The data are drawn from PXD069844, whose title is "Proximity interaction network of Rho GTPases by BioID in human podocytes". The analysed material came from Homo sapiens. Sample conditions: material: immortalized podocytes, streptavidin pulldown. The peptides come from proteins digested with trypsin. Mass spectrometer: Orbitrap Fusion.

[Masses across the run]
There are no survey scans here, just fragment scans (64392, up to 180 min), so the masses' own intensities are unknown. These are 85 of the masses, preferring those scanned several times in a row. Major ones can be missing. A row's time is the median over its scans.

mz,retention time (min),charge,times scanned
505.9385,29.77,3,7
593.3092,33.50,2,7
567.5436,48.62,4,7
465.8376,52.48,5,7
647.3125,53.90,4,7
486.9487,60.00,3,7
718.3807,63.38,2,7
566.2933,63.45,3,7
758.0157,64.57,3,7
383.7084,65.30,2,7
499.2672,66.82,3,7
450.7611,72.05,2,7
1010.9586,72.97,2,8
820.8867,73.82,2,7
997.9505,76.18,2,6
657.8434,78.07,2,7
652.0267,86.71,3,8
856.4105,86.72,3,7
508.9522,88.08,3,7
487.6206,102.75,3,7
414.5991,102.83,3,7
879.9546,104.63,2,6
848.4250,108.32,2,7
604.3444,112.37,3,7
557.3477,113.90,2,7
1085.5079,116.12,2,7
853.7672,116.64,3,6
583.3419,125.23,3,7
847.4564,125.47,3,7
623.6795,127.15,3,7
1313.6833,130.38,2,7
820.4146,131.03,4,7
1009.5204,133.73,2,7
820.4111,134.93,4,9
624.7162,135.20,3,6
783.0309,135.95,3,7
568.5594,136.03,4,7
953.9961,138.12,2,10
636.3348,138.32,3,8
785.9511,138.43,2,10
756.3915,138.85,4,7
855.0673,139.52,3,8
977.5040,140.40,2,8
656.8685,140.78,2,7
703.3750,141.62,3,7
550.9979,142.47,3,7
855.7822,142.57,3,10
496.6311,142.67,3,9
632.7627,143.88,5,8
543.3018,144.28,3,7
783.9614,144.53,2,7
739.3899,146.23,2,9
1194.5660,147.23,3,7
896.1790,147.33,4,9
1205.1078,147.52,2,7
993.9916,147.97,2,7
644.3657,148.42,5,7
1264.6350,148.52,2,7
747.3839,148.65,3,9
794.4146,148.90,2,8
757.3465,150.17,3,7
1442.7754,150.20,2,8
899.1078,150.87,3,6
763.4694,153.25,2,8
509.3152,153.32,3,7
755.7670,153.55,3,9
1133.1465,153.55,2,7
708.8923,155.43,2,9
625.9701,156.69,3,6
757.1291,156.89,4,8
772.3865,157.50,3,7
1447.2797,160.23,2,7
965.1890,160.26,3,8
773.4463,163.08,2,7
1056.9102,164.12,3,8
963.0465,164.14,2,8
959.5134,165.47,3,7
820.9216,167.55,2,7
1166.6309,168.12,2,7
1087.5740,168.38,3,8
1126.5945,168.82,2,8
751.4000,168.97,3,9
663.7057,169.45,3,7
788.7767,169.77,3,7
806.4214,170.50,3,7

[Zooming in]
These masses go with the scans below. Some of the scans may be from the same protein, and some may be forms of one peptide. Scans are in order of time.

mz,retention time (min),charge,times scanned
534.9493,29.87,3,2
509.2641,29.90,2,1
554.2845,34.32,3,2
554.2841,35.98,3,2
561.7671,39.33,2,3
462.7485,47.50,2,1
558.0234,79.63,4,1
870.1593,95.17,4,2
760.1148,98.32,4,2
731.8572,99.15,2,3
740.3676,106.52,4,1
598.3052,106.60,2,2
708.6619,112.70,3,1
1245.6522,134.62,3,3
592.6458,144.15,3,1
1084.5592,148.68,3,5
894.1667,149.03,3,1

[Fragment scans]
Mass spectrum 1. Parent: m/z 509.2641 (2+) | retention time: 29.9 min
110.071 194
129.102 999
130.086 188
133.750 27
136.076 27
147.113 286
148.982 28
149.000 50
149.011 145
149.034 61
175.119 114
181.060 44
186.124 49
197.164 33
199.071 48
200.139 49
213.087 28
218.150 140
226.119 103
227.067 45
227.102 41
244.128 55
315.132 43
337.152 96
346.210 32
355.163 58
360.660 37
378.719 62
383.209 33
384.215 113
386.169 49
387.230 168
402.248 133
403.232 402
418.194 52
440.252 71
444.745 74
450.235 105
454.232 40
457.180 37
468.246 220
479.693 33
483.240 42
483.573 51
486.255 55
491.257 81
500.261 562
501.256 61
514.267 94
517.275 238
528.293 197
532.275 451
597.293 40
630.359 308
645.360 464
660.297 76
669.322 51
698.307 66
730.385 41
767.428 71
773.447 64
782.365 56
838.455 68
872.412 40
ID: EDKLEGGAAK
Confidence: 0.99
Source protein: Band 4.1-like protein 2 (EPB41L2, O43491)
Matched peaks: 147.113 (y1) | 218.150 (y2) | 346.210 (y4) | 403.232 (y5) | 532.275 (y6) | 645.360 (y7) | 773.447 (y8) | 387.230 (y8++) | 444.745 (y9++) | 486.255 (b4) | 129.102 (y1-H2O) | 130.086 (y1-NH3) | 200.139 (y2-H2O) | 514.267 (y6-H2O) | 378.719 (y8-NH3++) | 227.067 (b2-H2O) | 355.163 (b3-H2O) | 468.246 (b4-H2O) | 597.293 (b5-H2O) | 782.365 (b8-H2O) | 500.261 (parent-H2O++) | 244.128 (internal DK) | 315.132 (internal EGGA)

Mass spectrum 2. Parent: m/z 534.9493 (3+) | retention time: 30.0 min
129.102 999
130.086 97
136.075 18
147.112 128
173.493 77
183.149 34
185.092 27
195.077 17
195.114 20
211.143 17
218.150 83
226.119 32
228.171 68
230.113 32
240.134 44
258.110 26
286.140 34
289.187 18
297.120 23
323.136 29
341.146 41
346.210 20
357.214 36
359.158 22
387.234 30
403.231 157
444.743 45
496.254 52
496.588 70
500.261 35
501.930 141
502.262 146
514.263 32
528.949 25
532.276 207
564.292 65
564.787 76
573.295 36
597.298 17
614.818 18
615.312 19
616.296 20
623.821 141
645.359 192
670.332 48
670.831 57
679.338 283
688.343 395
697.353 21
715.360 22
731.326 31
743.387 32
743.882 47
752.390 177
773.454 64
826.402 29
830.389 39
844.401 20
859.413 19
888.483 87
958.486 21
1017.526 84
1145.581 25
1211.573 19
Compared with scan 1, this peptide measures about 585.31 Da heavier. Recurring here: scan 1's y2, y4, y5, y6, y7, y8, y8++ and y9++.
ID: VKETQEDKLEGGAAK
Confidence: 0.99
Source protein: Band 4.1-like protein 2 (EPB41L2, O43491)
Matched peaks: 147.112 (y1) | 218.150 (y2) | 289.187 (y3) | 346.210 (y4) | 403.231 (y5) | 532.276 (y6) | 645.359 (y7) | 773.454 (y8) | 387.234 (y8++) | 888.483 (y9) | 444.743 (y9++) | 1017.526 (y10) | 1145.581 (y11) | 573.295 (y11++) | 623.821 (y12++) | 688.343 (y13++) | 752.390 (y14++) | 501.930 (y14+++) | 228.171 (b2) | 357.214 (b3) | 715.360 (b6) | 830.389 (b7) | 958.486 (b8) | 129.102 (y1-H2O) | 130.086 (y1-NH3) | 514.263 (y6-H2O) | 500.261 (y10-H2O++) | 564.292 (y11-H2O++) | 564.787 (y11-NH3++) | 614.818 (y12-H2O++) | 615.312 (y12-NH3++) | 679.338 (y13-H2O++) | 743.387 (y14-H2O++) | 743.882 (y14-NH3++) | 211.143 (b2-NH3) | 697.353 (b6-H2O) | 528.949 (parent-H2O+++) | 230.113 (internal TQ) | 258.110 (internal QE) | 341.146 (internal ETQ-H2O) | 359.158 (internal ETQ) | 502.262 (y14+++ isotope)

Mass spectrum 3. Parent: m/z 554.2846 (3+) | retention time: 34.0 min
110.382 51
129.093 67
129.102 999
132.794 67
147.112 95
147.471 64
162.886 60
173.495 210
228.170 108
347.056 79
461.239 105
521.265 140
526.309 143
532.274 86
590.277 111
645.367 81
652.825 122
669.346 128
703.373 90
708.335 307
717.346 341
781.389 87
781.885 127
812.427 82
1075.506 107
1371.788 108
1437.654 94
ID: VKETQEDK(+58.01)LEGGAAK
Confidence: 0.40
Source protein: Band 4.1-like protein 2 (EPB41L2, O43491), if the peptide is right
Matched peaks: 147.112 (y1) | 532.274 (y6) | 645.367 (y7) | 1075.506 (y10) | 652.825 (y12++) | 717.346 (y13++) | 781.389 (y14++) | 521.265 (y14+++) | 228.170 (b2) | 129.102 (y1-H2O) | 708.335 (y13-H2O++) | 781.885 (y14++ isotope)

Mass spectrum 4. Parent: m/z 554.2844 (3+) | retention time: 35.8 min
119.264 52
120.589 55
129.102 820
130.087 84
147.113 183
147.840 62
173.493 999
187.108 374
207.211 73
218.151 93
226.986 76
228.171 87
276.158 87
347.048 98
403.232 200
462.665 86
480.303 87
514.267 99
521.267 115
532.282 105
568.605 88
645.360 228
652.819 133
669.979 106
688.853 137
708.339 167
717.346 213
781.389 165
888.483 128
ID: VKETQEDK(+58.01)LEGGAAK
Confidence: 0.45
Source protein: Band 4.1-like protein 2 (EPB41L2, O43491), if the peptide is right
Matched peaks: 147.113 (y1) | 218.151 (y2) | 403.232 (y5) | 532.282 (y6) | 645.360 (y7) | 652.819 (y12++) | 717.346 (y13++) | 781.389 (y14++) | 521.267 (y14+++) | 228.171 (b2) | 129.102 (y1-H2O) | 130.087 (y1-NH3) | 514.267 (y6-H2O) | 708.339 (y13-H2O++)

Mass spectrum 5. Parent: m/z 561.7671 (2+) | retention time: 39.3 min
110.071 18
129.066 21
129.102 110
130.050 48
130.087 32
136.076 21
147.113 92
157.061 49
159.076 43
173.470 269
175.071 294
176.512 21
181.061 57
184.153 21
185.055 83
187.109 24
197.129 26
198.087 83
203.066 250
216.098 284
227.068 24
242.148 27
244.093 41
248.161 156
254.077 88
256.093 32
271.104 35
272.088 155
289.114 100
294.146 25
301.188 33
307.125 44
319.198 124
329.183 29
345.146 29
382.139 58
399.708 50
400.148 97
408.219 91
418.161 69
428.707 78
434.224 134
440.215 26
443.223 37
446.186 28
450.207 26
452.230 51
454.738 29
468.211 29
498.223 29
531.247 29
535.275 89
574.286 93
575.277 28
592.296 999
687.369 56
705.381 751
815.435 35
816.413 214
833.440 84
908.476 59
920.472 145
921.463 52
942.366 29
ID: DSSQLGTDATK
Confidence: 0.99
Source protein: Band 4.1-like protein 2 (EPB41L2, O43491)
Matched peaks: 147.113 (y1) | 248.161 (y2) | 319.198 (y3) | 434.224 (y4) | 535.275 (y5) | 592.296 (y6) | 705.381 (y7) | 833.440 (y8) | 920.472 (y9) | 203.066 (b2) | 418.161 (b4) | 531.247 (b5) | 129.102 (y1-H2O) | 130.087 (y1-NH3) | 301.188 (y3-H2O) | 574.286 (y6-H2O) | 575.277 (y6-NH3) | 687.369 (y7-H2O) | 815.435 (y8-H2O) | 816.413 (y8-NH3) | 408.219 (y8-H2O++) | 452.230 (y9-NH3++) | 185.055 (b2-H2O) | 272.088 (b3-H2O) | 400.148 (b4-H2O) | 175.071 (a2) | 159.076 (internal GT) | 198.087 (internal SQ-H2O) | 216.098 (internal SQ) | 329.183 (internal SQL)

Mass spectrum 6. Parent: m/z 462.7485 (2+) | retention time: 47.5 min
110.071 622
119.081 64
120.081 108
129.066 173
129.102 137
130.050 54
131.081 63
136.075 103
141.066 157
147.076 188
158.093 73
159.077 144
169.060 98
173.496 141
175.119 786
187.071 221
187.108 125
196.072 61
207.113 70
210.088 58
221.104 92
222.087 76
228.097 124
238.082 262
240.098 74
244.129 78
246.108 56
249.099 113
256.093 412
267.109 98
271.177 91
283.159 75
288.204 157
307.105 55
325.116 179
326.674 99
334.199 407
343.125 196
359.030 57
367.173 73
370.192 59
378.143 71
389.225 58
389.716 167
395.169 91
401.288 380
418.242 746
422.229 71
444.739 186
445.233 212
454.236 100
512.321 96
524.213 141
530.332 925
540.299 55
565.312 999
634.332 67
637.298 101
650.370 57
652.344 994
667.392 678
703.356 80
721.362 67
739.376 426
ID: (+27.99)-TQHEILR
Confidence: 0.90
Source protein: Protein ERGIC-53 (LMAN1, P49257)
Matched peaks: 175.119 (y1) | 288.204 (y2) | 401.288 (y3) | 530.332 (y4) | 667.392 (y5) | 334.199 (y5++) | 130.050 (b1) | 395.169 (b3) | 524.213 (b4) | 637.298 (b5) | 158.093 (y1-NH3) | 271.177 (y2-NH3) | 512.321 (y4-H2O) | 650.370 (y5-NH3) | 389.225 (y6-H2O++) | 389.716 (y6-NH3++) | 240.098 (b2-H2O) | 378.143 (b3-NH3) | 367.173 (a3) | 454.236 (parent-NH3++) | 110.071 (imm. H)

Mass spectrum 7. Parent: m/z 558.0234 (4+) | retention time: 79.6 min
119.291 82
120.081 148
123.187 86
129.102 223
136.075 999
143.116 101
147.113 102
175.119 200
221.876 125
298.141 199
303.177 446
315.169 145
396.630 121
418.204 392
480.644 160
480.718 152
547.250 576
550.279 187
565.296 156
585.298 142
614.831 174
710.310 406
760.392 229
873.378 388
ID: PPVSHWKPEAVQYYEDGAR
Confidence: 0.90
Source protein: Serine/threonine-protein phosphatase PGAM5, mitochondrial (PGAM5, Q96HS1)
Matched peaks: 175.119 (y1) | 303.177 (y3) | 418.204 (y4) | 547.250 (y5) | 710.310 (y6) | 873.378 (y7) | 565.296 (b10++) | 614.831 (b11++) | 760.392 (b13++) | 298.141 (internal PEA) | 136.075 (imm. Y)

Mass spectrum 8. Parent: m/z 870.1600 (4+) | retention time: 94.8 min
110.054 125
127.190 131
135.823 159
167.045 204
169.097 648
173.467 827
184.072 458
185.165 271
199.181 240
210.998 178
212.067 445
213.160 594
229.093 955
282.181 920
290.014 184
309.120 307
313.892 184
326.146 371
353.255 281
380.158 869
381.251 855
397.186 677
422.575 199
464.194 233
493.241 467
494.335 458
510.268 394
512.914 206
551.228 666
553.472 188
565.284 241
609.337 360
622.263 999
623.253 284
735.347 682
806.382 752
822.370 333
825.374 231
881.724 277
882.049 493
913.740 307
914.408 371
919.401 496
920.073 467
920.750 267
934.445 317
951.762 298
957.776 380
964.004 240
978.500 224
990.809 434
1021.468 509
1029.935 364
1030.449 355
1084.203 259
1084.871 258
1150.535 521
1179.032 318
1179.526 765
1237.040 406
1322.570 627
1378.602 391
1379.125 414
ID: NNPAIVIIGNN(+0.98)GQIHYDHQNDGASQALASC(+58.01)QR
Confidence: 0.80
Next best: NNPAIVIIGN(+0.98)NGQIHYDHQNDGASQALASC(+58.01)QR (confidence 0.15)
Source protein: Protein ERGIC-53 (LMAN1, P49257)
Matched peaks, assuming the first: 464.194 (y3) | 551.228 (y4) | 622.263 (y5) | 735.347 (y6) | 806.382 (y7) | 934.445 (y8) | 1021.468 (y9) | 1378.602 (y13) | 822.370 (y15++) | 1029.935 (y18++) | 1179.032 (y21++) | 881.724 (y24+++) | 919.401 (y25+++) | 229.093 (b2) | 326.146 (b3) | 397.186 (b4) | 510.268 (b5) | 609.337 (b6) | 212.067 (b2-NH3) | 309.120 (b3-NH3) | 380.158 (b4-NH3) | 493.241 (b5-NH3) | 169.097 (internal PA) | 185.165 (internal IV-CO) | 213.160 (internal IV) | 282.181 (internal PAI) | 381.251 (internal PAIV) | 494.335 (internal PAIVI) | 1179.526 (y21++ isotope)

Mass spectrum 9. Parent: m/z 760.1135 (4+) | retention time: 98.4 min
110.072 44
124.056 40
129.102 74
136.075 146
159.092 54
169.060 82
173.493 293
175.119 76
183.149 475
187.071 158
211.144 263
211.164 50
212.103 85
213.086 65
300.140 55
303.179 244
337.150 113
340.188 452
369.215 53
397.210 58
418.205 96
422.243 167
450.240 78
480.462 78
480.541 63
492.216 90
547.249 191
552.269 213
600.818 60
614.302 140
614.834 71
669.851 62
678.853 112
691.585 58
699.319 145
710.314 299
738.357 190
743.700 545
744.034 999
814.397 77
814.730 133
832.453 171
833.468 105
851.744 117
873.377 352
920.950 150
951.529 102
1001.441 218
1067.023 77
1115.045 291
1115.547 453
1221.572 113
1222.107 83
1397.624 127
Relative to scan 7, the neutral mass is about 808.36 Da heavier. Shared peaks include that scan's y1, y3, y4, y5, y6 and y7.
ID: EGAPIEPDPPVSHWKPEAVQYYEDGAR
Confidence: 0.90
Source protein: Serine/threonine-protein phosphatase PGAM5, mitochondrial (PGAM5, Q96HS1)
Matched peaks: 175.119 (y1) | 303.179 (y3) | 418.205 (y4) | 547.249 (y5) | 710.314 (y6) | 873.377 (y7) | 1001.441 (y8) | 1397.624 (y12) | 699.319 (y12++) | 1115.045 (y19++) | 743.700 (y19+++) | 814.397 (y21+++) | 187.071 (b2) | 492.216 (y8-H2O++) | 169.060 (b2-H2O) | 337.150 (b4-H2O) | 450.240 (b5-H2O) | 340.188 (internal PIE) | 397.210 (internal PEAV) | 552.269 (internal PIEPD) | 110.072 (imm. H) | 136.075 (imm. Y) | 159.092 (imm. W) | 744.034 (y19+++ isotope) | 814.730 (y21+++ isotope) | 1115.547 (y19++ isotope)

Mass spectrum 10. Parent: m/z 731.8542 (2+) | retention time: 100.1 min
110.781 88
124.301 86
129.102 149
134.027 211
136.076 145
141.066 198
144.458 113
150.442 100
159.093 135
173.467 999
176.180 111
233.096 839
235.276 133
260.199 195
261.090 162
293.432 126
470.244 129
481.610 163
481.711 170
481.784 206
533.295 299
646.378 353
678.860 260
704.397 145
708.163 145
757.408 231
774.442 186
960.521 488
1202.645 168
ID: C(+58.01)VNQWQLSGELK
Confidence: 0.99
Source protein: THO complex subunit 6 (THOC6, Q86W42)
Matched peaks: 260.199 (y2) | 533.295 (y5) | 646.378 (y6) | 774.442 (y7) | 960.521 (y8) | 261.090 (b2) | 129.102 (y1-H2O) | 757.408 (y7-NH3) | 134.027 (a1) | 233.096 (a2) | 159.093 (imm. W)

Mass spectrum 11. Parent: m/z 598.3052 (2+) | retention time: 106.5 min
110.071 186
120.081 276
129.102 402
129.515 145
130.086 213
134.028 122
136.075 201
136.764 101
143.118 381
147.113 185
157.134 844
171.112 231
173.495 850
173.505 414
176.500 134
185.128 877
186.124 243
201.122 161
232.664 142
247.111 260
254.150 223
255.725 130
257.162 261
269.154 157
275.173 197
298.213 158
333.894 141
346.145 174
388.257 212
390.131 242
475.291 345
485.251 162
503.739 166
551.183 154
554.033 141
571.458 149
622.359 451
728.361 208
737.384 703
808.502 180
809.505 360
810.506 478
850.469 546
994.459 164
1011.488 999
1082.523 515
ID: IAC(+58.01)LDFSLQK
Confidence: 0.99
Source protein: T-complex protein 1 subunit alpha (TCP1, P17987)
Matched peaks: 147.113 (y1) | 275.173 (y2) | 388.257 (y3) | 475.291 (y4) | 622.359 (y5) | 737.384 (y6) | 850.469 (y7) | 1011.488 (y8) | 1082.523 (y9) | 185.128 (b2) | 346.145 (b3) | 129.102 (y1-H2O) | 130.086 (y1-NH3) | 257.162 (y2-H2O) | 994.459 (y8-NH3) | 157.134 (a2) | 201.122 (internal SL) | 120.081 (imm. F)

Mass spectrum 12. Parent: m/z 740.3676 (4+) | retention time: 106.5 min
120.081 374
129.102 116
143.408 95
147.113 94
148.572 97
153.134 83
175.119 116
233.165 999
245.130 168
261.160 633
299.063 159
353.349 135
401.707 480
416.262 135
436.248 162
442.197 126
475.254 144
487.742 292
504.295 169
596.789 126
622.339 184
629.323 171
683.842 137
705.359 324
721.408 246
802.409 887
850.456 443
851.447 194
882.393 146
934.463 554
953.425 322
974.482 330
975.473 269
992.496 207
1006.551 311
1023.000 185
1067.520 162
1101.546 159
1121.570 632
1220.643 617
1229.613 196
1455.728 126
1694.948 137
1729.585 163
ID: GPHLVQSDGTVPFWAHAGN(+0.98)AIPSSDQIR
Confidence: 0.85
Source protein: Protein ERGIC-53 (LMAN1, P49257)
Matched peaks: 175.119 (y1) | 416.262 (y3) | 705.359 (y6) | 802.409 (y7) | 401.707 (y7++) | 1101.546 (y10) | 1229.613 (y12) | 683.842 (y13++) | 934.463 (y17++) | 504.295 (b5) | 992.496 (b10) | 975.473 (y18-NH3++) | 974.482 (b10-H2O) | 487.742 (b10-H2O++) | 120.081 (imm. F)

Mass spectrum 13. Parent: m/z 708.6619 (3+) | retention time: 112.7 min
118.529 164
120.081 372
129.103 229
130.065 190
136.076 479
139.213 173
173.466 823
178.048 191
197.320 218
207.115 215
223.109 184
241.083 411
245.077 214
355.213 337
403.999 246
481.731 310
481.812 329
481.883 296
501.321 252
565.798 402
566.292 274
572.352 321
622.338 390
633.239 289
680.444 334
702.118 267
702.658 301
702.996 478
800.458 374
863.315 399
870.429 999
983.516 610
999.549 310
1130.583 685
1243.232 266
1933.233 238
ID: QEEDSYEIFIC(+58.01)HANVIR
Confidence: 0.90
Source protein: Serine/threonine-protein phosphatase PGAM5, mitochondrial (PGAM5, Q96HS1)
Matched peaks: 501.321 (y4) | 572.352 (y5) | 355.213 (y6++) | 870.429 (y7) | 983.516 (y8) | 1130.583 (y9) | 565.798 (y9++) | 622.338 (y10++) | 241.083 (b2-NH3) | 863.315 (b7-H2O) | 702.658 (parent-H2O+++) | 702.996 (parent-NH3+++) | 245.077 (internal ED) | 120.081 (imm. F) | 136.076 (imm. Y)

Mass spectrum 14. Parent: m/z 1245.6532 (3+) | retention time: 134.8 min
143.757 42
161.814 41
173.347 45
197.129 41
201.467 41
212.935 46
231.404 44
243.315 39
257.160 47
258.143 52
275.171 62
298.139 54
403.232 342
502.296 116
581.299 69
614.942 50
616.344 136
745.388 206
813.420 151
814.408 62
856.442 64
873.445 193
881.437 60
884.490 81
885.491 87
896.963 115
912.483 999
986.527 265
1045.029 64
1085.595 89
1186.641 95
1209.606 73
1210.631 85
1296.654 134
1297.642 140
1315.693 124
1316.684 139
ID: VVEREEAVPEASPVTQAGASVITVETVIQENVGAQK
Confidence: 0.90
Source protein: Band 4.1-like protein 2 (EPB41L2, O43491)
Matched peaks: 275.171 (y2) | 403.232 (y4) | 502.296 (y5) | 616.344 (y6) | 745.388 (y7) | 873.445 (y8) | 986.527 (y9) | 1085.595 (y10) | 1186.641 (y11) | 1315.693 (y12) | 813.420 (b7) | 912.483 (b8) | 1209.606 (b11) | 1296.654 (b12) | 896.963 (b17++) | 1210.631 (b24++) | 257.160 (y2-H2O) | 258.143 (y2-NH3) | 1045.029 (b21-H2O++) | 1316.684 (b26-H2O++) | 884.490 (a8) | 197.129 (internal VP) | 298.139 (internal PEA) | 581.299 (internal PEASPV) | 885.491 (a8 isotope)

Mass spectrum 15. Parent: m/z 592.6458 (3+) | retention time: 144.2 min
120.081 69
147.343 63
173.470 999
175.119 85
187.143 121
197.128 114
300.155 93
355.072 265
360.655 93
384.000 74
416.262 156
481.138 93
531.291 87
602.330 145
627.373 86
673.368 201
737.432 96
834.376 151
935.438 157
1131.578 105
ID: LTAIDILTTC(+58.01)AADIQR
Confidence: 0.99
Source protein: U5 small nuclear ribonucleoprotein 200 kDa helicase (SNRNP200, O75643)
Matched peaks: 175.119 (y1) | 416.262 (y3) | 531.291 (y4) | 602.330 (y5) | 673.368 (y6) | 834.376 (y7) | 935.438 (y8) | 627.373 (b6) | 197.128 (b2-H2O) | 187.143 (a2) | 300.155 (internal AID)

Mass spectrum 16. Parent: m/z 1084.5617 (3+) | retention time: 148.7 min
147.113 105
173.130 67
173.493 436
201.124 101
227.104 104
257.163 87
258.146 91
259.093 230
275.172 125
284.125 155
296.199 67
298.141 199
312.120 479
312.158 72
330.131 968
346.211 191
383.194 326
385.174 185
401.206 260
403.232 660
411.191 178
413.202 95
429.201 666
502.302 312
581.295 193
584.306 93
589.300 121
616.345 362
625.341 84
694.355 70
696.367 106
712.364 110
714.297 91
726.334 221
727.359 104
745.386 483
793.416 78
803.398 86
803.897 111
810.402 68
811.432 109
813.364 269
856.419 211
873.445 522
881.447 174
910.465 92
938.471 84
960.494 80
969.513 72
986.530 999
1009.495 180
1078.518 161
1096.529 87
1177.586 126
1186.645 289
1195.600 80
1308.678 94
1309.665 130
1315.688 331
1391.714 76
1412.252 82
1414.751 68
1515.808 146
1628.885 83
Against scan 14, the neutral mass is about 483.27 Da lighter. Shared peaks include scan 14's y4, y5, y6, y7, y8, y9, y11 and y12. Moved by the same mass: that scan's b8 to 429.201 (b4 here), b11 to 726.334 (b7 here), b12 to 813.364 (b8 here).
ID: EEAVPEASPVTQAGASVITVETVIQENVGAQK
Confidence: 0.99
Source protein: Band 4.1-like protein 2 (EPB41L2, O43491)
Matched peaks: 147.113 (y1) | 275.172 (y2) | 346.211 (y3) | 403.232 (y4) | 502.302 (y5) | 616.345 (y6) | 745.386 (y7) | 873.445 (y8) | 986.530 (y9) | 1186.645 (y11) | 1315.688 (y12) | 1414.751 (y13) | 1515.808 (y14) | 1628.885 (y15) | 1412.252 (y28++) | 259.093 (b2) | 330.131 (b3) | 429.201 (b4) | 726.334 (b7) | 813.364 (b8) | 1009.495 (b10) | 257.163 (y2-H2O) | 258.146 (y2-NH3) | 856.419 (y8-NH3) | 969.513 (y9-NH3) | 312.120 (b3-H2O) | 411.191 (b4-H2O) | 401.206 (a4) | 173.130 (internal VT-CO) | 201.124 (internal VT) | 227.104 (internal PE) | 298.141 (internal PEA) | 385.174 (internal PEAS) | 581.295 (internal PEASPV)

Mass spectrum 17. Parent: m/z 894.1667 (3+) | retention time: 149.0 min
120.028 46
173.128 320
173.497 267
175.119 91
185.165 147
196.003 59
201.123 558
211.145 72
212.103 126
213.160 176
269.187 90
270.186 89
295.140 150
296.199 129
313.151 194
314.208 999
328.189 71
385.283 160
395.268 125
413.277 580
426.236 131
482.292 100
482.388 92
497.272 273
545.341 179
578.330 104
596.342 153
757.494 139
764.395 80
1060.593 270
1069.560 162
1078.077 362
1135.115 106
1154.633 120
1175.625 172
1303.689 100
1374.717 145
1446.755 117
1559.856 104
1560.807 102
ID: SLLVIPNTLAVNAAQDSTDLVAK(+58.01)LR
Confidence: 0.40
Source protein: T-complex protein 1 subunit alpha (TCP1, P17987), if the peptide is right
Matched peaks: 175.119 (y1) | 545.341 (y4) | 757.494 (y6) | 1060.593 (y9) | 1175.625 (y10) | 1303.689 (y11) | 1374.717 (y12) | 1078.077 (y20++) | 201.123 (b2) | 314.208 (b3) | 413.277 (b4) | 1069.560 (y20-NH3++) | 296.199 (b3-H2O) | 395.268 (b4-H2O) | 173.128 (a2) | 385.283 (a4) | 185.165 (internal LV-CO) | 211.145 (internal IP) | 212.103 (internal PN) | 213.160 (internal LV) | 295.140 (internal PNT-H2O) | 313.151 (internal PNT) | 328.189 (internal DLV) | 426.236 (internal IPNT) | 497.272 (internal PNTLA) | 596.342 (internal PNTLAV)

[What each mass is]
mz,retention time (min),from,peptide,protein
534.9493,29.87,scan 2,VKETQEDKLEGGAAK,EPB41L2
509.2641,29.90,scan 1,EDKLEGGAAK,EPB41L2
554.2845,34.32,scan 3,VKETQEDK(+58.01)LEGGAAK (only a guess),"EPB41L2, if the peptide is right"
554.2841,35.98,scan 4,VKETQEDK(+58.01)LEGGAAK (only a guess),"EPB41L2, if the peptide is right"
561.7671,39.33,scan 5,DSSQLGTDATK,EPB41L2
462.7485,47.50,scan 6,(+27.99)-TQHEILR,LMAN1
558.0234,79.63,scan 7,PPVSHWKPEAVQYYEDGAR,PGAM5
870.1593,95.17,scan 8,NNPAIVIIGNN(+0.98)GQIHYDHQNDGASQALASC(+58.01)QR (site uncertain),LMAN1
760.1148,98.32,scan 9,EGAPIEPDPPVSHWKPEAVQYYEDGAR,PGAM5
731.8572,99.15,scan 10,C(+58.01)VNQWQLSGELK,THOC6
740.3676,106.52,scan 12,GPHLVQSDGTVPFWAHAGN(+0.98)AIPSSDQIR,LMAN1
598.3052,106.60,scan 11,IAC(+58.01)LDFSLQK,TCP1
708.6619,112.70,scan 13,QEEDSYEIFIC(+58.01)HANVIR,PGAM5
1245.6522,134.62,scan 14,VVEREEAVPEASPVTQAGASVITVETVIQENVGAQK,EPB41L2
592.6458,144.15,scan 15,LTAIDILTTC(+58.01)AADIQR,SNRNP200
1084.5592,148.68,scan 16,EEAVPEASPVTQAGASVITVETVIQENVGAQK,EPB41L2
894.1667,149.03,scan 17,SLLVIPNTLAVNAAQDSTDLVAK(+58.01)LR (only a guess),"TCP1, if the peptide is right"

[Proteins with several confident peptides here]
- Scans 1, 2, 5, 14 and 16: 5 peptides of Band 4.1-like protein 2 (EPB41L2, O43491). These scans cover residues 14-24, 177-191 and 787-822 of its 1005 residues. Scans 3 and 4 may belong here too.
- Scans 6, 8 and 12: 3 peptides of Protein ERGIC-53 (LMAN1, P49257). These scans cover residues 54-81, 161-192 and 395-401 of its 510 residues.
- Scans 7, 9 and 13: 3 peptides of Serine/threonine-protein phosphatase PGAM5, mitochondrial (PGAM5, Q96HS1). These scans cover residues 177-203 and 219-235 of its 289 residues.